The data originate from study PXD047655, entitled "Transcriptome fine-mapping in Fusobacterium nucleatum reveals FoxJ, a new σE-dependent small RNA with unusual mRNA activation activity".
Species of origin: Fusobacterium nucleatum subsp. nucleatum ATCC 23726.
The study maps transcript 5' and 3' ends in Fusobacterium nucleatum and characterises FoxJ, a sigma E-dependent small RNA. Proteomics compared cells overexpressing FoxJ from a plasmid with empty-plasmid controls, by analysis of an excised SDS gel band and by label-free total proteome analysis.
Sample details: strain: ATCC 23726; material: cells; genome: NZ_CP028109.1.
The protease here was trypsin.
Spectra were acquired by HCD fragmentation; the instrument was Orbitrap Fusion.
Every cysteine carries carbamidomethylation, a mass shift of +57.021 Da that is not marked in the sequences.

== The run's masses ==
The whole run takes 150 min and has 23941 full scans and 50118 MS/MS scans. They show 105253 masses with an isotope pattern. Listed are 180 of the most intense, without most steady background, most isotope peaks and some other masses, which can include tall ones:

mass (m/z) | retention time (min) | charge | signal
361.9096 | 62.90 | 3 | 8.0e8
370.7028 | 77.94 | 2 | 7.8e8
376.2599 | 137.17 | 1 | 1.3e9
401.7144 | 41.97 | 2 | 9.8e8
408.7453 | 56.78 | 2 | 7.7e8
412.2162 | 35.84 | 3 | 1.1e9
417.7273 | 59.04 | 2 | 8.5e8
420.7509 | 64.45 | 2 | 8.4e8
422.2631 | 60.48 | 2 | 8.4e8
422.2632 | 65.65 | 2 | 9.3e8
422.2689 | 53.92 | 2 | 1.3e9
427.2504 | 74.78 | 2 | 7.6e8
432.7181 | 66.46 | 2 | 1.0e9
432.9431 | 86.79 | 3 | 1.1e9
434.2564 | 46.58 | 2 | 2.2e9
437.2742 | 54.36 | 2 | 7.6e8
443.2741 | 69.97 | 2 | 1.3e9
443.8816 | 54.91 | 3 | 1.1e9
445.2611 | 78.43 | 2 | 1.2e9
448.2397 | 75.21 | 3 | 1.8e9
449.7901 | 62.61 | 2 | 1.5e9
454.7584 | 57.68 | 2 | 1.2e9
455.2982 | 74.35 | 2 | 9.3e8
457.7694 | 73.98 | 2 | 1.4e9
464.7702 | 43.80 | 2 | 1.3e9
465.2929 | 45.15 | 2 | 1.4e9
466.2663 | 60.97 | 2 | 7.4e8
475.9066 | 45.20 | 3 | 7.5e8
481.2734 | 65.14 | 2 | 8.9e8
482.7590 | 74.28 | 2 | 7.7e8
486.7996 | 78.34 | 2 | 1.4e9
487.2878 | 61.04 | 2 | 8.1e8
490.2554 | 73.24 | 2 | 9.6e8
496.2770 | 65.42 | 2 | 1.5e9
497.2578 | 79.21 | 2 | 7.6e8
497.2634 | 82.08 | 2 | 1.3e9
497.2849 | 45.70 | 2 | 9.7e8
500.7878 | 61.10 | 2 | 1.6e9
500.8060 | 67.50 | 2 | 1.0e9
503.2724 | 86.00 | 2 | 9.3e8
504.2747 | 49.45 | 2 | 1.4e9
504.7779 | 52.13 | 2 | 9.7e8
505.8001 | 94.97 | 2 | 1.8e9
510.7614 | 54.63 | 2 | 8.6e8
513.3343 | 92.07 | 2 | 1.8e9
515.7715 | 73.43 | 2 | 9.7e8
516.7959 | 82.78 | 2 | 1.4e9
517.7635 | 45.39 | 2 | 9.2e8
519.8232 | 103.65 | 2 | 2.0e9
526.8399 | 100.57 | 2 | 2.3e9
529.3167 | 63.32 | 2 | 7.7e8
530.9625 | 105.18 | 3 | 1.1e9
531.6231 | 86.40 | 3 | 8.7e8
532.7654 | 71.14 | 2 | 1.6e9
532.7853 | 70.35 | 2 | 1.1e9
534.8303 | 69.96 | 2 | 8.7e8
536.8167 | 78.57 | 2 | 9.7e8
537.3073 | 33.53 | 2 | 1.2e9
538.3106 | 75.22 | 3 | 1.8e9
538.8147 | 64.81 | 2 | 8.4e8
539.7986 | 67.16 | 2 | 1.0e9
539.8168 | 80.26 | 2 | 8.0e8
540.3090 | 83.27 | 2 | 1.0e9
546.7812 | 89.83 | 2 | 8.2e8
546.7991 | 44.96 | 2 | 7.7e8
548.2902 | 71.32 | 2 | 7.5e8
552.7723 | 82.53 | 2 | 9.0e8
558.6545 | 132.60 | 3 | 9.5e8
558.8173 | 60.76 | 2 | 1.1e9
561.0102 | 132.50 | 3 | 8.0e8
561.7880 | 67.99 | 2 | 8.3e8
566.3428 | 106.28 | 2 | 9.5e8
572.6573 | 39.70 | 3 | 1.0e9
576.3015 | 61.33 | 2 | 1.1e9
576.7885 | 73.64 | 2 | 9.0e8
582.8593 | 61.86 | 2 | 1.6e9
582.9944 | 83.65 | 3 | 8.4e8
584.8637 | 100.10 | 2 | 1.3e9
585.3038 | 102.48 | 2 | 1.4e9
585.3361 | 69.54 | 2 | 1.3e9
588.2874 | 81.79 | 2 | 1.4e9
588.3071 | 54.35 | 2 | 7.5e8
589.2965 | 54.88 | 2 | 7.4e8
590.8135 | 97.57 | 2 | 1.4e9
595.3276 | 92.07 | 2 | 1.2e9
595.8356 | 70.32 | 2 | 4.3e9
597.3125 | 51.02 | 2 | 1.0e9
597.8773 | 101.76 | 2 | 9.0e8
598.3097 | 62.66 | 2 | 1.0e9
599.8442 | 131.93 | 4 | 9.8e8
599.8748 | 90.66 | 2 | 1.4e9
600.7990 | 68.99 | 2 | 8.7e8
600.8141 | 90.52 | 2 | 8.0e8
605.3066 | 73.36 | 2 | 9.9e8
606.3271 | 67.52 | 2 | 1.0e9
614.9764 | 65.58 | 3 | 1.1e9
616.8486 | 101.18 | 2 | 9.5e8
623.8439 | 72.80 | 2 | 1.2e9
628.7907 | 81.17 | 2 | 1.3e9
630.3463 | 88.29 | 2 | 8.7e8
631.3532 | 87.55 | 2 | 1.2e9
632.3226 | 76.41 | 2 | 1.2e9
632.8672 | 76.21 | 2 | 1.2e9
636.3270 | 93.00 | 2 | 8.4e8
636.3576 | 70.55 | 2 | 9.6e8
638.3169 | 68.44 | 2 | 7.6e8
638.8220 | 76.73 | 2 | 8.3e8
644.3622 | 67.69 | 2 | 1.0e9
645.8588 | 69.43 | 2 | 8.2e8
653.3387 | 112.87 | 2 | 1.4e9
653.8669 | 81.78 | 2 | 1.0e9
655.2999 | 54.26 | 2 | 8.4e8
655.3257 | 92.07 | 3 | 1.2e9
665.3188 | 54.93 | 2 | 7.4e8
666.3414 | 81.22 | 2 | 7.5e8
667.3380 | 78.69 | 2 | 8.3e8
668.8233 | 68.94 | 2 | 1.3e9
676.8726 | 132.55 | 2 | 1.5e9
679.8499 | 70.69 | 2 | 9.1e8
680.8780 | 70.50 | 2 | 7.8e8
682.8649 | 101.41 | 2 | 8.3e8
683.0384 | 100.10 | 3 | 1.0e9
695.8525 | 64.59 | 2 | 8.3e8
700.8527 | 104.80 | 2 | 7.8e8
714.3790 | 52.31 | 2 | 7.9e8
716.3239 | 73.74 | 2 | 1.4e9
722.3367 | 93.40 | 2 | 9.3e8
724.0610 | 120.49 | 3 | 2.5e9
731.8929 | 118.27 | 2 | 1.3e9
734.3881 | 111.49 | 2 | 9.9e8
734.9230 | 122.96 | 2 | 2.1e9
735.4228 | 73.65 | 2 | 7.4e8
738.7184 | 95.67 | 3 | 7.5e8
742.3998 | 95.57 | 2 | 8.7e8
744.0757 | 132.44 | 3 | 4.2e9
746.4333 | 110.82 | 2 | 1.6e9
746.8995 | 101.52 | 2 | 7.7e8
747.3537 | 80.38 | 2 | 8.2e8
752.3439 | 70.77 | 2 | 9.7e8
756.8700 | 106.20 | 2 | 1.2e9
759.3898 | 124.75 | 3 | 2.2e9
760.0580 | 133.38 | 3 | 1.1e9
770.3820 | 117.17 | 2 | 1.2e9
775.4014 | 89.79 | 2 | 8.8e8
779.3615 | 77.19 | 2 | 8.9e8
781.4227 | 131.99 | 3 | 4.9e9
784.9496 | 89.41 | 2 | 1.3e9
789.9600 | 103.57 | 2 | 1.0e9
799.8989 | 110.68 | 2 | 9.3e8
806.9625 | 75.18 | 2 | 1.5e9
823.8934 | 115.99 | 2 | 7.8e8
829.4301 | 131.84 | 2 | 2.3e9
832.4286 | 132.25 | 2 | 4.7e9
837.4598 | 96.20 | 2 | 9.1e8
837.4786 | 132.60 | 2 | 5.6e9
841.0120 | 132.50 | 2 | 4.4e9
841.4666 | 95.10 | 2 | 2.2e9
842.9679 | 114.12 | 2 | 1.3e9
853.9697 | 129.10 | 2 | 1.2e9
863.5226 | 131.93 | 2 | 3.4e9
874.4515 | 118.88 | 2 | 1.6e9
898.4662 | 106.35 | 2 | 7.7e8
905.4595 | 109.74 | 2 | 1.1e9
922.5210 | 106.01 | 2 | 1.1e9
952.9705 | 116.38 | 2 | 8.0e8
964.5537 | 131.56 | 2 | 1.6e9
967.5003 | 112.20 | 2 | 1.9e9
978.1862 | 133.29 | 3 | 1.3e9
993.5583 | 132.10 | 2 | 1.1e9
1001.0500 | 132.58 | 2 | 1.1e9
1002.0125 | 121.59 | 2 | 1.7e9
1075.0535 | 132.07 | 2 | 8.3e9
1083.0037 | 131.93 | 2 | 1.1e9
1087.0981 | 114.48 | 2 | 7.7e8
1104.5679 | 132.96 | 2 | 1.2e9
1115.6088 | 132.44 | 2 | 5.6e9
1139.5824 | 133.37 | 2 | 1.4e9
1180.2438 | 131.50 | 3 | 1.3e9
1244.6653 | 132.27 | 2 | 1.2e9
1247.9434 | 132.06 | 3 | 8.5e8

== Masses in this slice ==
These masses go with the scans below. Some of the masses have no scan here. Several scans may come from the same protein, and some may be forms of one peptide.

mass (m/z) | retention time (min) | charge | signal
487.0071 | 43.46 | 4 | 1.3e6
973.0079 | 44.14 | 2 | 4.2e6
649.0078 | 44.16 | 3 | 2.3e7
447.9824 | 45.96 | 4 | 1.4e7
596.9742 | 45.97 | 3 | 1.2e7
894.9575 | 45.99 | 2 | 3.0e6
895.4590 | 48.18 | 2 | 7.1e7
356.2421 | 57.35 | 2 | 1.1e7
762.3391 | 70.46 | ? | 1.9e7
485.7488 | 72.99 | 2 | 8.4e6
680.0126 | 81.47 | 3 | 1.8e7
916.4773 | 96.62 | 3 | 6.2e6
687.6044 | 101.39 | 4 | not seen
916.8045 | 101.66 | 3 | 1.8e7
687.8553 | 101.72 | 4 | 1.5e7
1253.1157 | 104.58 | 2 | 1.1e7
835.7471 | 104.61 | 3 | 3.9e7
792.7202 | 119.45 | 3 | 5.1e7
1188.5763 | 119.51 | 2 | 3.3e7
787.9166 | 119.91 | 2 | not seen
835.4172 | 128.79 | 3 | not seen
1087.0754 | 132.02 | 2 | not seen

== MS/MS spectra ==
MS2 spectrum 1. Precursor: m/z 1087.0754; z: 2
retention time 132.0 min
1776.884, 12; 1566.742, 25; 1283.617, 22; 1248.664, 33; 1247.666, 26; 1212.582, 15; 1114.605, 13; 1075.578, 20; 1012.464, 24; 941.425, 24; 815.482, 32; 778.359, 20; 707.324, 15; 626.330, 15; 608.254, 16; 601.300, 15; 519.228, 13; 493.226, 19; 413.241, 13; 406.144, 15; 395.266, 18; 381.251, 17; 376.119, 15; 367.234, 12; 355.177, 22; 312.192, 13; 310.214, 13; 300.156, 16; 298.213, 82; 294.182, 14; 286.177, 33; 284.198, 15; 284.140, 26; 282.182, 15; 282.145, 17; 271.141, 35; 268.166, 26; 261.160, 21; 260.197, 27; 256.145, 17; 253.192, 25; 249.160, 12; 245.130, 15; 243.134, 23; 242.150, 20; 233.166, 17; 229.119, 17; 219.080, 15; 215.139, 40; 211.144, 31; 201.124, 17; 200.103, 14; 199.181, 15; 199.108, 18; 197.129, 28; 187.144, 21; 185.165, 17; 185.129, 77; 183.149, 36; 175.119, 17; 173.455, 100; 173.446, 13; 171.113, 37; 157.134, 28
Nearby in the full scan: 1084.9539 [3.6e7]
Best candidate: IAIVPIPWASLAYAVDGDSSK
Estimated confidence: high
From: Periplasmic binding protein (HMPREF0397_0124, D5RA89)
Explained peaks: 157.134 = a2 | 185.129 = b2 | 284.198 = internal AIV | 298.213 = b3 | 310.214 = internal IVP | 355.177 = internal PWA | 381.251 = internal AIVP | 493.226 = y5 | 608.254 = y6 | 626.330 = internal PWASLA | 707.324 = y7 | 778.359 = y8 | 941.425 = y9 | 1012.464 = y10 | 1212.582 = y12 | 1283.617 = y13 | 1566.742 = y15 | 1776.884 = y17

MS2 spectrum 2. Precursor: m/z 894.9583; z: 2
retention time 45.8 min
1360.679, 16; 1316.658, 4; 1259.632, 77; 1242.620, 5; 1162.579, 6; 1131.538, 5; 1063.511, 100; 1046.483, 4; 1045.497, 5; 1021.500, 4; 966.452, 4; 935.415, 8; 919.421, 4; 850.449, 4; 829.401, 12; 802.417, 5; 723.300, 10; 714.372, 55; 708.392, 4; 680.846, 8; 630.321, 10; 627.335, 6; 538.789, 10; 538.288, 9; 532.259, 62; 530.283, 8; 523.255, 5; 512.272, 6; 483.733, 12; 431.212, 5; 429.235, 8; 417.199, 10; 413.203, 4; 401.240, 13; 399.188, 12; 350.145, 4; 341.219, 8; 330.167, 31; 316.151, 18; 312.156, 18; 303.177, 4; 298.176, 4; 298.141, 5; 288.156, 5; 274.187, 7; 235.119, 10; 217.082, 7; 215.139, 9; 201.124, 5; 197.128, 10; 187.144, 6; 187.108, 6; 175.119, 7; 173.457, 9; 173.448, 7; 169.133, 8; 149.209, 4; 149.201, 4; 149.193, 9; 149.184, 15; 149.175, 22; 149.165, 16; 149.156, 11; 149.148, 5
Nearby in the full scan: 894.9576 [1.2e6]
Best candidate: ITDVTPVPHN(deam)GCRPPK
Estimated confidence: very high
From: Small ribosomal subunit protein uS11 (rpsK, Q8RE42)
Explained peaks: 187.144 = a2 | 197.128 = b2-H2O | 201.124 = internal VT | 215.139 = b2 | 217.082 = internal TD | 235.119 = internal PH | 298.141 = internal TDV-H2O | 298.176 = internal VTP | 312.156 = b3-H2O | 316.151 = internal TDV | 330.167 = b3 | 341.219 = y3 | 350.145 = internal PHN(deam) | 401.240 = a4 | 413.203 = internal DVTP | 417.199 = internal TDVT | 429.235 = b4 | 483.733 = y8 2+ | 512.272 = b5-H2O | 530.283 = b5 | 532.259 = y9 2+ | 627.335 = b6 | 630.321 = y11 2+ | 680.846 = y12 2+ | 708.392 = b7-H2O | 714.372 = y6 | 723.300 = internal PHN(deam)GCR | 829.401 = y7 | 966.452 = y8 | 1046.483 = y9-NH3 | 1063.511 = y9 | 1162.579 = y10 | 1259.632 = y11 | 1360.679 = y12

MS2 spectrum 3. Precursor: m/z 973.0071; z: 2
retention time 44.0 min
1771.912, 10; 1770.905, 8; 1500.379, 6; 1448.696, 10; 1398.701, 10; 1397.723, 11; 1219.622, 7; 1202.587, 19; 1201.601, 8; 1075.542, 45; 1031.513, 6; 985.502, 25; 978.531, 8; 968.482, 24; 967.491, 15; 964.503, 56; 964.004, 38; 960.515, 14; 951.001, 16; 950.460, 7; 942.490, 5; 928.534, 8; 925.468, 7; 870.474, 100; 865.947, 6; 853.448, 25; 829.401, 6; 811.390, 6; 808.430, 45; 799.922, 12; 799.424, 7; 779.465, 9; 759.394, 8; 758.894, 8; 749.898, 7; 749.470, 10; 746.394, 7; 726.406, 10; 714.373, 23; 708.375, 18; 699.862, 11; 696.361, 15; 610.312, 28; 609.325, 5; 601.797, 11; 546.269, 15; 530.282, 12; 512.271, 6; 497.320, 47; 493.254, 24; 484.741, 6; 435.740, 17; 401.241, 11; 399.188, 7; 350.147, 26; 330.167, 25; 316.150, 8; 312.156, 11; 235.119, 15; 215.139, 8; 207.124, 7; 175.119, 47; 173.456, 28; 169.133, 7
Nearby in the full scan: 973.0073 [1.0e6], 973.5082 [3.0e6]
Compared with scan 2, this peptide measures about 156.10 Da heavier. Recurring here: that scan's b2, b3 and b5. Shifted by that mass, divided by the ion's charge: that scan's y3 to 497.320 (y4 here), y6 to 870.474 (y7 here), y7 to 985.502 (y8 here), y9 to 1219.622 (y10 here), y9 2+ to 610.312 (y10 2+ here).
Best candidate: ITDVTPVPHN(deam)GCRPPKR
Estimated confidence: very high
From: Small ribosomal subunit protein uS11 (rpsK, Q8RE42)
Explained peaks: 175.119 = y1 | 207.124 = internal PH-CO | 215.139 = b2 | 235.119 = internal PH | 312.156 = b3-H2O | 316.150 = internal TDV | 330.167 = b3 | 350.147 = internal PHN(deam) | 484.741 = y8-NH3 2+ | 493.254 = y8 2+ | 497.320 = y4 | 512.271 = b5-H2O | 530.282 = b5 | 546.269 = internal PVPHN(deam) | 601.797 = y10-NH3 2+ | 609.325 = b6-H2O | 610.312 = y10 2+ | 699.862 = y12-NH3 2+ | 708.375 = y12 2+ | 726.406 = b7 | 749.898 = y13-H2O 2+ | 758.894 = y13 2+ | 759.394 = y13 2+ iso1 | 799.424 = y14-H2O 2+ | 799.922 = y14-NH3 2+ | 808.430 = y14 2+ | 853.448 = y7-NH3 | 865.947 = y15 2+ | 870.474 = y7 | 960.515 = b9 | 964.004 = precursor-H2O 2+ | 964.503 = precursor-NH3 2+ | 968.482 = y8-NH3 | 985.502 = y8 | 1075.542 = b10 | 1202.587 = y10-NH3 | 1219.622 = y10 | 1398.701 = y12-NH3 | 1448.696 = b13 | 1770.905 = b16 | 1771.912 = b16 iso1

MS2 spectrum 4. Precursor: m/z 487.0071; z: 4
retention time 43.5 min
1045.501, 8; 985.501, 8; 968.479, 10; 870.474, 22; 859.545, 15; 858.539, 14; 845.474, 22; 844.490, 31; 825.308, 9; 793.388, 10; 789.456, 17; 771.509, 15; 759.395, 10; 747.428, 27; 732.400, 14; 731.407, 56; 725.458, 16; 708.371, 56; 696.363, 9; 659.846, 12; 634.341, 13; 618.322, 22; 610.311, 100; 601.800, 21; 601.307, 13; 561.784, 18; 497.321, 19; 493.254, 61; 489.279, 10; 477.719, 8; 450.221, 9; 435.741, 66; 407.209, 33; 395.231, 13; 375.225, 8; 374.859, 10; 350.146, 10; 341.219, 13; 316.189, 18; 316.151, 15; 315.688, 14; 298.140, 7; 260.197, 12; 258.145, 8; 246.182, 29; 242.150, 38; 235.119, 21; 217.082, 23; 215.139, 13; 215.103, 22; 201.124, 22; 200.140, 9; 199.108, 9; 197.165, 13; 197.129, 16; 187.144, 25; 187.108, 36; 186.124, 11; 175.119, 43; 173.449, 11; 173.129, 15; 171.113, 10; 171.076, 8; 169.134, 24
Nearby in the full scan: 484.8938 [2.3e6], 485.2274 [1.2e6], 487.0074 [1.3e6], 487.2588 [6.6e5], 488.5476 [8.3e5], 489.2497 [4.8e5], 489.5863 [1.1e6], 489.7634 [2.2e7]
Same neutral mass as scan 3, at another charge. Shared peaks include scan 3's b2, y1, y4, y7, y8, y8 2+, y10 2+ and y12 2+.
Best candidate: ITDVTPVPHN(deam)GCRPPKR
Estimated confidence: very high
From: Small ribosomal subunit protein uS11 (rpsK, Q8RE42)
Explained peaks: 171.113 = internal TP-CO | 173.129 = internal VT-CO | 175.119 = y1 | 187.108 = internal DV-CO | 187.144 = a2 | 197.129 = b2-H2O | 199.108 = internal TP | 201.124 = internal VT | 215.103 = internal DV | 215.139 = b2 | 217.082 = internal TD | 235.119 = internal PH | 298.140 = internal TDV-H2O | 316.151 = internal TDV | 350.146 = internal PHN(deam) | 374.859 = y9 3+ | 395.231 = internal TPVP | 407.209 = y10 3+ | 435.741 = y7 2+ | 493.254 = y8 2+ | 497.321 = y4 | 561.784 = y9 2+ | 601.800 = y10-NH3 2+ | 610.311 = y10 2+ | 659.846 = y11 2+ | 708.371 = y12 2+ | 870.474 = y7 | 968.479 = y8-NH3 | 985.501 = y8

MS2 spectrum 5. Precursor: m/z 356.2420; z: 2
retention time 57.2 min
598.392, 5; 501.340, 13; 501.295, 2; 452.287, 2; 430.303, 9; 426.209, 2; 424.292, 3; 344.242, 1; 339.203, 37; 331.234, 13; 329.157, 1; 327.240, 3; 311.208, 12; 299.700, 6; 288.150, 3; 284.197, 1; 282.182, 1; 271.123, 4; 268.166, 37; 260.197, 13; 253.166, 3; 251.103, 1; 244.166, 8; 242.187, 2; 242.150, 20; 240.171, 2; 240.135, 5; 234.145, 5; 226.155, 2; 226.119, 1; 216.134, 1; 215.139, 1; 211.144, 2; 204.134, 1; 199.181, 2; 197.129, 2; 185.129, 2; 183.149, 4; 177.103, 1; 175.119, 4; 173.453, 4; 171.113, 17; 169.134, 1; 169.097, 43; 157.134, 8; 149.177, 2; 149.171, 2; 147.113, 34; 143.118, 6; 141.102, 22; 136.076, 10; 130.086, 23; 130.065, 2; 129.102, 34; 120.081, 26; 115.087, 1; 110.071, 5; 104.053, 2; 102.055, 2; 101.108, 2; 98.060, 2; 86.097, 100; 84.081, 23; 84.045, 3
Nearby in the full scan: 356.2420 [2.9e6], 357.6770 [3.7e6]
Best candidate: IPAVAIK
Estimated confidence: very high
From: Periplasmic binding protein (HMPREF0397_0124, D5RA89)
Explained peaks: 84.081 = imm(K-NH3) | 86.097 = imm(L/I) | 101.108 = imm(K) | 129.102 = y1-H2O | 130.086 = y1-NH3 | 147.113 = y1 | 183.149 = a2 | 211.144 = b2 | 242.150 = internal AVA | 242.187 = y2-H2O | 260.197 = y2 | 268.166 = internal PAV | 282.182 = b3 | 284.197 = internal VAI | 299.700 = y6 2+ | 331.234 = y3 | 339.203 = internal PAVA | 424.292 = a5 | 430.303 = y4 | 452.287 = b5 | 501.340 = y5 | 598.392 = y6

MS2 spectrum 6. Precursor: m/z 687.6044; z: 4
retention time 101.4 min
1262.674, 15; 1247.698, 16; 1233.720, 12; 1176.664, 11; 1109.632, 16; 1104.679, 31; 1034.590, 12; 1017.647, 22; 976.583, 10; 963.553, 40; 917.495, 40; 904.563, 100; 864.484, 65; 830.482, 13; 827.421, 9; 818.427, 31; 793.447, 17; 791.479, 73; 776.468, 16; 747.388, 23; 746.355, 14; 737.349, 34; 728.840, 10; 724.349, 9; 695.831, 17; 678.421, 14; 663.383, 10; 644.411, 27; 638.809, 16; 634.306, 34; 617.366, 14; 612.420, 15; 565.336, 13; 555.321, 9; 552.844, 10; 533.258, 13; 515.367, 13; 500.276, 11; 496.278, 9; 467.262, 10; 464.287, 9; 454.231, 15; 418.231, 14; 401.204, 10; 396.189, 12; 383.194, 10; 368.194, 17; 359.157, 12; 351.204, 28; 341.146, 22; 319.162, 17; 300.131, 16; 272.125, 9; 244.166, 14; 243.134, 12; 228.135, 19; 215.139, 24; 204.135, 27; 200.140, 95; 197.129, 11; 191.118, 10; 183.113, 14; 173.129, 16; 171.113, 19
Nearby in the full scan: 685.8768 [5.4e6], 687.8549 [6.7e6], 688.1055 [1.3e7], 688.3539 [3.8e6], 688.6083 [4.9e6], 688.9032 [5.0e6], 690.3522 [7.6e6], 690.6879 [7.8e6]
Best candidate: NIPNGVAHIHSTFNNTIVAITDVDGK
Estimated confidence: high
From: Small ribosomal subunit protein uS11 (rpsK, Q8RE42)
Explained peaks: 200.140 = a2 | 204.135 = y2 | 228.135 = b2 | 272.125 = internal VDG | 319.162 = y3 | 368.194 = internal PNGV | 401.204 = y4-NH3 | 418.231 = y4 | 533.258 = y5 | 634.306 = y6 | 747.388 = y7 | 818.427 = y8 | 917.495 = y9

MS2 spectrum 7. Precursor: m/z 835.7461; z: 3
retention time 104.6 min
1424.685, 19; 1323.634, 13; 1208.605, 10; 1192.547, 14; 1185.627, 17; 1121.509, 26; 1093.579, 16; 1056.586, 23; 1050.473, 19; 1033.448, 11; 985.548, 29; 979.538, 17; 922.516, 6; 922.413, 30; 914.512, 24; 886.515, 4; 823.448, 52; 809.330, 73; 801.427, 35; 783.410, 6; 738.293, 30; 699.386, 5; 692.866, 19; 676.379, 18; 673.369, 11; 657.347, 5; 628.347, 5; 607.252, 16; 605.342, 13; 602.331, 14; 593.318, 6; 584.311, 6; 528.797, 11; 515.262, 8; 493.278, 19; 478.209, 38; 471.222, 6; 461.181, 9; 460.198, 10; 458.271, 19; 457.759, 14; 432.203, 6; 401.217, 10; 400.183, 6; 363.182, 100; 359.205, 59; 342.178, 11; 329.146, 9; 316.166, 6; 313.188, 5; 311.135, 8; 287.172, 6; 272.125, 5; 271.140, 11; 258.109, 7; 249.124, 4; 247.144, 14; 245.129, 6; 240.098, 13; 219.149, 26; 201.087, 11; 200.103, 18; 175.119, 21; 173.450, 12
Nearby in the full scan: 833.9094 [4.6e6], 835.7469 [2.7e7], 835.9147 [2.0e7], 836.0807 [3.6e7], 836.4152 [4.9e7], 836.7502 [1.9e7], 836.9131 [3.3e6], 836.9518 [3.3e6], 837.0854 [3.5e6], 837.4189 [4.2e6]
Best candidate: KGTPFAAQIAAEQAAQIAMEN(deam)GMR
Estimated confidence: very high
From: Small ribosomal subunit protein uS11 (rpsK, Q8RE42)
Explained peaks: 175.119 = y1 | 200.103 = internal AQ | 201.087 = internal AE | 240.098 = internal EQ-H2O | 245.129 = internal PF | 258.109 = internal EQ | 271.140 = internal AAQ | 272.125 = internal AAE | 287.172 = b3 | 311.135 = internal AEQ-H2O | 313.188 = internal AQI | 316.166 = internal PFA | 329.146 = internal AEQ | 363.182 = y3 | 400.183 = internal AAEQ | 401.217 = b8 2+ | 457.759 = b9 2+ | 460.198 = y4-H2O | 461.181 = y4-NH3 | 478.209 = y4 | 493.278 = b10 2+ | 515.262 = internal PFAAQ | 528.797 = b11 2+ | 593.318 = b12 2+ | 602.331 = b6 | 607.252 = y5 | 628.347 = internal PFAAQI | 657.347 = b13 2+ | 673.369 = b7 | 692.866 = b14 2+ | 738.293 = y6 | 783.410 = b8-H2O | 801.427 = b8 | 809.330 = y7 | 886.515 = a9 | 914.512 = b9 | 922.413 = y8 | 985.548 = b10 | 1033.448 = y9-NH3 | 1050.473 = y9 | 1056.586 = b11 | 1121.509 = y10 | 1185.627 = b12 | 1192.547 = y11

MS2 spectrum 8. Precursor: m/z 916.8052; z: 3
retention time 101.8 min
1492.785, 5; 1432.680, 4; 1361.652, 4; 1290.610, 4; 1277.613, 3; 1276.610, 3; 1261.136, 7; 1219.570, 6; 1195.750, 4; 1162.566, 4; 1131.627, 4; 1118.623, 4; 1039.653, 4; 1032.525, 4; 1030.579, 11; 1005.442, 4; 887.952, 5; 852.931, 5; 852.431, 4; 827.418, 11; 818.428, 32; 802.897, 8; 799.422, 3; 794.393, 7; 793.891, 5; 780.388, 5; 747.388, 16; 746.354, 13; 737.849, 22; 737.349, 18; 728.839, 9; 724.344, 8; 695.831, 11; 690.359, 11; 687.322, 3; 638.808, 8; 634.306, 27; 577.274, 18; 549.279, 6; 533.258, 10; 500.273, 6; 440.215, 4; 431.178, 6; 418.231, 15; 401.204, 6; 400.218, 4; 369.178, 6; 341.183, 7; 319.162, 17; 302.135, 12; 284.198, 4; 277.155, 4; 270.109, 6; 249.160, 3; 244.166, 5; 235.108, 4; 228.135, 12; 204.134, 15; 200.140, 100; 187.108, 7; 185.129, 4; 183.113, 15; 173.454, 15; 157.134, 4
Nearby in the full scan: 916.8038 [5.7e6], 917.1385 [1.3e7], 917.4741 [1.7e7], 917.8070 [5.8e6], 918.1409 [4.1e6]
Against scan 6, this peptide measures about 1.01 Da heavier. Shared peaks include that scan's b2, y2, y3, y4, y5, y6, y7 and y8.
Best candidate: NIPN(deam)GVAHIHSTFNNTIVAITDVDGK
Estimated confidence: high
From: Small ribosomal subunit protein uS11 (rpsK, Q8RE42)
Explained peaks: 157.134 = internal AI-CO | 185.129 = internal AI | 187.108 = y2-NH3 | 200.140 = a2 | 204.134 = y2 | 228.135 = b2 | 270.109 = internal PN(deam)G | 284.198 = internal IVA | 302.135 = y3-NH3 | 319.162 = y3 | 369.178 = internal PN(deam)GV | 400.218 = y4-H2O | 401.204 = y4-NH3 | 418.231 = y4 | 431.178 = internal TDVD | 440.215 = b4 | 533.258 = y5 | 577.274 = internal PN(deam)GVAH | 634.306 = y6 | 747.388 = y7 | 818.428 = y8 | 1030.579 = y10 | 1032.525 = y19-H2O 2+ | 1131.627 = y11 | 1261.136 = y24 2+

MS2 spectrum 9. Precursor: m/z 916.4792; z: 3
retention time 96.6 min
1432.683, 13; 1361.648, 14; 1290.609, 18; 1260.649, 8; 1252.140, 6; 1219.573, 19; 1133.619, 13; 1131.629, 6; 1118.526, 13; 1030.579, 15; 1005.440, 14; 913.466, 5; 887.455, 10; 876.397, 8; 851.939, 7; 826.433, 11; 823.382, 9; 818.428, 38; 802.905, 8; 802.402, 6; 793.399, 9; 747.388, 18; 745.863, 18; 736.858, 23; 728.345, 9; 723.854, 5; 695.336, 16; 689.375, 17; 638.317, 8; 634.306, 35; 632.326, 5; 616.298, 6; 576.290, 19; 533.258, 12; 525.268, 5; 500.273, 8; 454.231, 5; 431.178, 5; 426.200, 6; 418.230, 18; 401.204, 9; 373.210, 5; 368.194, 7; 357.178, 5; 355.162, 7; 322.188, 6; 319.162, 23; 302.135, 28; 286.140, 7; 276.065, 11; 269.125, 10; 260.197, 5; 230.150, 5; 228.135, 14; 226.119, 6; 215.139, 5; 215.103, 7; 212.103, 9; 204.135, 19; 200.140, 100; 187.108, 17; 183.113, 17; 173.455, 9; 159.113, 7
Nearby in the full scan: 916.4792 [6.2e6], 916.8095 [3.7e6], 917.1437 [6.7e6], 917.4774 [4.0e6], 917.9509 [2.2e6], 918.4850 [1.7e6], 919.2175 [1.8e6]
The same neutral mass as scan 6, at another charge, but 5 min earlier. Shared peaks include that scan's b2, y2, y3, y4, y5, y6, y7 and y8.
Best candidate: NIPNGVAHIHSTFNNTIVAITDVDGK
Estimated confidence: high
From: Small ribosomal subunit protein uS11 (rpsK, Q8RE42)
Explained peaks: 187.108 = y2-NH3 | 200.140 = a2 | 204.135 = y2 | 212.103 = internal PN | 215.103 = internal DV | 215.139 = internal TI | 228.135 = b2 | 269.125 = internal PNG | 302.135 = y3-NH3 | 319.162 = y3 | 322.188 = internal AHI | 368.194 = internal PNGV | 401.204 = y4-NH3 | 418.230 = y4 | 431.178 = internal TDVD | 533.258 = y5 | 576.290 = internal PNGVAH | 616.298 = y6-H2O | 634.306 = y6 | 747.388 = y7 | 818.428 = y8 | 1030.579 = y10 | 1131.629 = y11 | 1252.140 = y24-NH3 2+ | 1260.649 = y24 2+
Likely co-fragmented peptide: SVDVAAATLEEDDQELK (2+), giving 260.197 = y2 | 632.326 = y5 | 876.397 = y7 | 1005.440 = y8 | 1118.526 = y9 | 1219.573 = y10 | 1290.609 = y11 | 1361.648 = y12 | 1432.683 = y13

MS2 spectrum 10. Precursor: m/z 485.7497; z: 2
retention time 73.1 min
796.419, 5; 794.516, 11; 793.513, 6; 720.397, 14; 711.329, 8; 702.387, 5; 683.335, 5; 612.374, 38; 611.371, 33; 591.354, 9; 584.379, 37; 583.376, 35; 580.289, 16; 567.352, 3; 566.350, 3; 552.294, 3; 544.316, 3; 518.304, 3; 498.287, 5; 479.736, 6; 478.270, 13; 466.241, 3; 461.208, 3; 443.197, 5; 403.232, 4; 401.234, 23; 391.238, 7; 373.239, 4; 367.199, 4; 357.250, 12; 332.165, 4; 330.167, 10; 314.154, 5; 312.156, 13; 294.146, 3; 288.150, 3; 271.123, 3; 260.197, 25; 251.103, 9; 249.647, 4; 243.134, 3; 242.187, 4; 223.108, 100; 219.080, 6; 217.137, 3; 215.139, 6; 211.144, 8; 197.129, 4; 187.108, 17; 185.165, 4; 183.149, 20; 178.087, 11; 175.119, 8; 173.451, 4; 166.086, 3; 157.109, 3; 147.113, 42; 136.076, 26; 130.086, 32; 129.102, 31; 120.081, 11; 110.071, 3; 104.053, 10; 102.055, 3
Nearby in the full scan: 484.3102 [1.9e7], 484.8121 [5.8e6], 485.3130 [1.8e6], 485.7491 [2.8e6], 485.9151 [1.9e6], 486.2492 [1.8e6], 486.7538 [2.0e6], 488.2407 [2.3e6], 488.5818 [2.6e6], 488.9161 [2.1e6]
Best candidate: SYEISMLK
Estimated confidence: very high
From: Periplasmic binding protein (HMPREF0397_0124, D5RA89)
Explained peaks: 102.055 = imm(E) | 104.053 = imm(M) | 129.102 = y1-H2O | 130.086 = y1-NH3 | 136.076 = imm(Y) | 147.113 = y1 | 223.108 = a2 | 242.187 = y2-H2O | 251.103 = b2 | 260.197 = y2 | 312.156 = internal EIS-H2O | 314.154 = internal ISM-H2O | 330.167 = internal EIS | 332.165 = internal ISM | 391.238 = y3 | 461.208 = internal EISM | 478.270 = y4 | 591.354 = y5 | 702.387 = y6-H2O | 720.397 = y6
Likely co-fragmented peptide: RMLPIPLK (2+), giving 288.150 = b2 | 357.250 = y3 | 401.234 = b3 | 498.287 = b4 | 611.371 = b5

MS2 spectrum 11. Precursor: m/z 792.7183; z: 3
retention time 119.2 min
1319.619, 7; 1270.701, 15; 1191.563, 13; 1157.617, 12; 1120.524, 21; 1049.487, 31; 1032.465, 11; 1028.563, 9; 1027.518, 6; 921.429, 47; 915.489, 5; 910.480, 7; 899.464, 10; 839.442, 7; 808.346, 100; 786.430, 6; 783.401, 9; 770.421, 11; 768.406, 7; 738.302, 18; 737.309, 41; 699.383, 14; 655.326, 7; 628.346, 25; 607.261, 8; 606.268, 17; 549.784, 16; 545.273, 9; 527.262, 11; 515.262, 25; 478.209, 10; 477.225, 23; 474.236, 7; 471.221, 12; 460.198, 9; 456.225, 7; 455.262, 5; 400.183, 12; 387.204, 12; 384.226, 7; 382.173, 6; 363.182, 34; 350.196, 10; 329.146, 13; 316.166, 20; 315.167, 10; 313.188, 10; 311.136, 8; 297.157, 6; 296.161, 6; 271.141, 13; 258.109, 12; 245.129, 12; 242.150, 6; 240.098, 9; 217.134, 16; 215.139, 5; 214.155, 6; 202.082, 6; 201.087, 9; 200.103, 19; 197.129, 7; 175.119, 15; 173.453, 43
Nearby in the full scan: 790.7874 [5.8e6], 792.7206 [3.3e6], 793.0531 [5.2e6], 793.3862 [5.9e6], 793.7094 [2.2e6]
Best candidate: GTPFAAQIAAEQAAQIAMENGMR
Estimated confidence: very high
From: Small ribosomal subunit protein uS11 (rpsK, Q8RE42)
Explained peaks: 175.119 = y1 | 200.103 = internal AQ | 201.087 = internal AE | 214.155 = internal QI-CO | 217.134 = internal PF-CO | 240.098 = internal EQ-H2O | 242.150 = internal QI | 245.129 = internal PF | 258.109 = internal EQ | 271.141 = internal AAQ | 311.136 = internal AEQ-H2O | 313.188 = internal AQI | 316.166 = internal PFA | 329.146 = internal AEQ | 363.182 = y3 | 384.226 = internal AAQI | 387.204 = internal PFAA | 400.183 = internal AAEQ | 456.225 = b5-H2O | 460.198 = y4-NH3 | 474.236 = b5 | 477.225 = y4 | 515.262 = internal PFAAQ | 527.262 = b6-H2O | 545.273 = b6 | 606.268 = y5 | 628.346 = internal PFAAQI | 655.326 = b7-H2O | 737.309 = y6 | 768.406 = b8-H2O | 808.346 = y7 | 839.442 = b9-H2O | 910.480 = b10-H2O | 921.429 = y8 | 1032.465 = y9-NH3 | 1049.487 = y9 | 1120.524 = y10 | 1191.563 = y11 | 1319.619 = y12

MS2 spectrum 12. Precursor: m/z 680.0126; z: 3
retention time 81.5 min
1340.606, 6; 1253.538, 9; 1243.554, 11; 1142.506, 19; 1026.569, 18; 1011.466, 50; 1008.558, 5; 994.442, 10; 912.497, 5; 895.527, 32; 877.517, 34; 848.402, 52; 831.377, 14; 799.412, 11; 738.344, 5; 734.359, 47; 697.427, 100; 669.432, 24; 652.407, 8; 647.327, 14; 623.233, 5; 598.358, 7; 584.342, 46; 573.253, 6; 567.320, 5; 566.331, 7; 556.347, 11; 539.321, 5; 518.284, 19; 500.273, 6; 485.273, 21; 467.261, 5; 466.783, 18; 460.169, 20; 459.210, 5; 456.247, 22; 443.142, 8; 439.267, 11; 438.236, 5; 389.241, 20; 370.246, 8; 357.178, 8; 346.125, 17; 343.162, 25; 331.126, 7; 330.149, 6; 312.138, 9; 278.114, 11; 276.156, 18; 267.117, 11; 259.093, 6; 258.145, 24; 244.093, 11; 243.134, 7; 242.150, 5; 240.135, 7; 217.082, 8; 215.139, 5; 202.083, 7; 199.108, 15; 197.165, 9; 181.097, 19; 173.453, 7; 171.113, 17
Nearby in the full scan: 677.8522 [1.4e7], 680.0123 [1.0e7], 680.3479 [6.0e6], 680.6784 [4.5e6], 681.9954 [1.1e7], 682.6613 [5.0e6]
Best candidate: no confident match
A peptide near this m/z would explain some peaks: KIQDVLPTMYNSEEIEK (3+), giving 276.156 = y2 | 370.246 = b3 | 389.241 = y3 | 485.273 = b4 | 518.284 = y4 | 584.342 = b5 | 647.327 = y5 | 697.427 = b6 | 734.359 = y6 | 848.402 = y7 | 895.527 = b8 | 1011.466 = y8 | 1026.569 = b9 | 1142.506 = y9 | 1243.554 = y10 | 1340.606 = y11

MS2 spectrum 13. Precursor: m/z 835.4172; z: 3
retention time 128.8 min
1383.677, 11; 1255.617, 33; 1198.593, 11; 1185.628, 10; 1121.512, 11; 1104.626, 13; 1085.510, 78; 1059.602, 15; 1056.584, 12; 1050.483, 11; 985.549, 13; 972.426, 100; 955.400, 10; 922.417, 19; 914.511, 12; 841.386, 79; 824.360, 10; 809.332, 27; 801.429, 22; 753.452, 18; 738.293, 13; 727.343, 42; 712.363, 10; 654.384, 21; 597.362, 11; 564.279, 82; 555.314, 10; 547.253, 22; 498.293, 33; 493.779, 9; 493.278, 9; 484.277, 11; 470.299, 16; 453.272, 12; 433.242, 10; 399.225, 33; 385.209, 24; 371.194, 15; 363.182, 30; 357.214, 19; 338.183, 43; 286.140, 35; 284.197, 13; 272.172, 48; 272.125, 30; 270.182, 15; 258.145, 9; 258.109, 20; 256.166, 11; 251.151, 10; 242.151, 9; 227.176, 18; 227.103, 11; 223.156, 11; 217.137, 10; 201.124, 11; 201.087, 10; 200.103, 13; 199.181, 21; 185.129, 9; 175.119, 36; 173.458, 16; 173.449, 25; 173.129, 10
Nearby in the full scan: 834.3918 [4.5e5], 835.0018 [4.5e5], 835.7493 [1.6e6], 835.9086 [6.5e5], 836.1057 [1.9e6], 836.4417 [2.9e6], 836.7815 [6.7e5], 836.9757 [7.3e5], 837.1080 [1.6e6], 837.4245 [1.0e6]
Against scan 7, the neutral mass is about 0.99 Da lighter. Shared peaks include that scan's b8, b9, b10, b10 2+, b11, b12, y1 and y3.
Best candidate: KGTPFAAQIAAEQAAQIAMENGMR
Estimated confidence: high
From: Small ribosomal subunit protein uS11 (rpsK, Q8RE42)
Explained peaks: 175.119 = y1 | 363.182 = y3 | 484.277 = b10-H2O 2+ | 493.278 = b10 2+ | 493.779 = b10 2+ iso1 | 801.429 = b8 | 914.511 = b9 | 985.549 = b10 | 1056.584 = b11 | 1185.628 = b12

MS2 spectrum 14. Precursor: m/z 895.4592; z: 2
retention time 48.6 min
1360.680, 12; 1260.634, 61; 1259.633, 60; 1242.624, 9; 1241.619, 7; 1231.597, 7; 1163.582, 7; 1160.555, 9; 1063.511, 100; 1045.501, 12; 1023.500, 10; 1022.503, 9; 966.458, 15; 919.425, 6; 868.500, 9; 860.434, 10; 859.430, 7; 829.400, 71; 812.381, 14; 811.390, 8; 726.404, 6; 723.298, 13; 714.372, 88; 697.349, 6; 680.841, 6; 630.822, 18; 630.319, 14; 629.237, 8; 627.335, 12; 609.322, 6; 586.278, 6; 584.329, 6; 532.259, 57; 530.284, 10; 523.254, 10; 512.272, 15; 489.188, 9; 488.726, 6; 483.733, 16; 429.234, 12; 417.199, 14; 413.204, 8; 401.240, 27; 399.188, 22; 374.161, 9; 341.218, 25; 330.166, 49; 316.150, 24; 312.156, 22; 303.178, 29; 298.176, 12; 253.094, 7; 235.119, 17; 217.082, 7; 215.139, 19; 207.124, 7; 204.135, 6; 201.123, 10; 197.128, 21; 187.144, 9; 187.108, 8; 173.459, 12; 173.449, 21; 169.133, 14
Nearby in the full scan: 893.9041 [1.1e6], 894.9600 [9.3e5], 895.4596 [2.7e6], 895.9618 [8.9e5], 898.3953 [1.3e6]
Best candidate: ITDVTPVPHN(deam)GCRPPK via the M+1 peak
Estimated confidence: high
From: Small ribosomal subunit protein uS11 (rpsK, Q8RE42)
Explained peaks: 187.144 = a2 | 197.128 = b2-H2O | 201.123 = internal VT | 207.124 = internal PH-CO | 215.139 = b2 | 217.082 = internal TD | 235.119 = internal PH | 253.094 = internal HN(deam) | 298.176 = internal VTP | 312.156 = b3-H2O | 316.150 = internal TDV | 330.166 = b3 | 341.218 = y3 | 374.161 = internal GCR | 401.240 = a4 | 413.204 = internal DVTP | 417.199 = internal TDVT | 429.234 = b4 | 483.733 = y8 2+ | 489.188 = internal N(deam)GCR | 512.272 = b5-H2O | 530.284 = b5 | 532.259 = y9 2+ | 609.322 = b6-H2O | 627.335 = b6 | 630.319 = y11 2+ | 630.822 = y11 2+ iso1 | 680.841 = y12 2+ | 697.349 = y6-NH3 | 714.372 = y6 | 723.298 = internal PHN(deam)GCR | 726.404 = b7 | 829.400 = y7 | 966.458 = y8 | 1063.511 = y9 | 1259.633 = y11 | 1260.634 = y11 iso1 | 1360.680 = y12

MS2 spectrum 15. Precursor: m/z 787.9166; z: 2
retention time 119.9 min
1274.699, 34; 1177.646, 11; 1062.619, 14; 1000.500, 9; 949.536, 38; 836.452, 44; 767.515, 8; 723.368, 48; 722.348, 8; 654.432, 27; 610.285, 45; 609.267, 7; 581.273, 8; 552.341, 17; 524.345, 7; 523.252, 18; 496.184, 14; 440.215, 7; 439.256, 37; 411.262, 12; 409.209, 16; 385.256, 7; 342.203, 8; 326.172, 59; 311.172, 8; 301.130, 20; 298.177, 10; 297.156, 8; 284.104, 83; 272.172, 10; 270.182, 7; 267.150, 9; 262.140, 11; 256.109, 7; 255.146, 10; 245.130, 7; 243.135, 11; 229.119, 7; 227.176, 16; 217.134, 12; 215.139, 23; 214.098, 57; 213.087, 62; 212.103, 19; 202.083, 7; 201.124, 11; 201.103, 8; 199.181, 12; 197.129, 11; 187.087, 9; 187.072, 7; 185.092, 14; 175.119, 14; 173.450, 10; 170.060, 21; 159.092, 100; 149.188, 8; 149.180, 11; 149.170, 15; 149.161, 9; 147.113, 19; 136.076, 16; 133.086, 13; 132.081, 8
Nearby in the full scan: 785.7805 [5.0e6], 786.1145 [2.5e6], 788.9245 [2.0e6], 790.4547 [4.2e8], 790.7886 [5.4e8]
Best candidate: WNPDIIILSNFDK
Estimated confidence: very high
From: Periplasmic binding protein (HMPREF0397_0124, D5RA89)
Explained peaks: 147.113 = y1 | 159.092 = imm(W) | 185.092 = internal PD-CO | 199.181 = internal II-CO | 201.124 = internal LS | 202.083 = internal SN | 212.103 = internal NP | 213.087 = internal PD | 227.176 = internal II | 229.119 = internal DI | 262.140 = y2 | 284.104 = b2-NH3 | 301.130 = b2 | 326.172 = internal PDI | 342.203 = internal DII | 409.209 = y3 | 439.256 = internal PDII | 440.215 = internal NPDI | 496.184 = b4-NH3 | 523.252 = y4 | 552.341 = internal PDIII | 609.267 = b5-NH3 | 610.285 = y5 | 722.348 = b6-NH3 | 723.368 = y6 | 836.452 = y7 | 949.536 = y8 | 1062.619 = y9 | 1177.646 = y10 | 1274.699 = y11

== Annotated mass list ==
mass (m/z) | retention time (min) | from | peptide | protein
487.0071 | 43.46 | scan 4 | ITDVTPVPHN(deam)GCRPPKR | rpsK
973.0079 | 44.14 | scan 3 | ITDVTPVPHN(deam)GCRPPKR | rpsK
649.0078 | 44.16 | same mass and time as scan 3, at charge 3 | ITDVTPVPHN(deam)GCRPPKR | rpsK
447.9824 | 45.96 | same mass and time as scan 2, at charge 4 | ITDVTPVPHN(deam)GCRPPK | rpsK
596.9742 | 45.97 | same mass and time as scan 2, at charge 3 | ITDVTPVPHN(deam)GCRPPK | rpsK
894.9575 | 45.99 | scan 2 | ITDVTPVPHN(deam)GCRPPK | rpsK
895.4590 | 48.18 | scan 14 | ITDVTPVPHN(deam)GCRPPK via the M+1 peak | rpsK
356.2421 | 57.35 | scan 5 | IPAVAIK | Periplasmic binding protein (D5RA89)
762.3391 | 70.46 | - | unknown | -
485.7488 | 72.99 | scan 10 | SYEISMLK | Periplasmic binding protein (D5RA89)
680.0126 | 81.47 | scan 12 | unknown | -
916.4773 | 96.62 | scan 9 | NIPNGVAHIHSTFNNTIVAITDVDGK | rpsK
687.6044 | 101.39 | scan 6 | NIPNGVAHIHSTFNNTIVAITDVDGK | rpsK
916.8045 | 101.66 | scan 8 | NIPN(deam)GVAHIHSTFNNTIVAITDVDGK | rpsK
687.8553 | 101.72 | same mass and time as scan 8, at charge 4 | NIPN(deam)GVAHIHSTFNNTIVAITDVDGK | rpsK
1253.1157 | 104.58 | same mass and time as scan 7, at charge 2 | KGTPFAAQIAAEQAAQIAMEN(deam)GMR | rpsK
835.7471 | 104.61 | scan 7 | KGTPFAAQIAAEQAAQIAMEN(deam)GMR | rpsK
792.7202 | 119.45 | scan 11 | GTPFAAQIAAEQAAQIAMENGMR | rpsK
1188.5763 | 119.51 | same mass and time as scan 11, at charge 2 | GTPFAAQIAAEQAAQIAMENGMR | rpsK
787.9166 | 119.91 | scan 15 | WNPDIIILSNFDK | Periplasmic binding protein (D5RA89)
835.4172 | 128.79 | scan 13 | KGTPFAAQIAAEQAAQIAMENGMR | rpsK
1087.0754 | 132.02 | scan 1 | IAIVPIPWASLAYAVDGDSSK | Periplasmic binding protein (D5RA89)

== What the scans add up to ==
- Scans 1, 5, 10 and 15: 4 peptides of Periplasmic binding protein (HMPREF0397_0124, D5RA89). These scans cover residues 41-61, 72-79, 130-136 and 238-250 of its 350 residues.
- Scans 2, 3, 4, 6, 7, 8, 9, 11, 13 and 14: 5 peptides of Small ribosomal subunit protein uS11 (rpsK, Q8RE42). These scans cover residues 15-40, 57-80 and 110-126 of its 129 residues.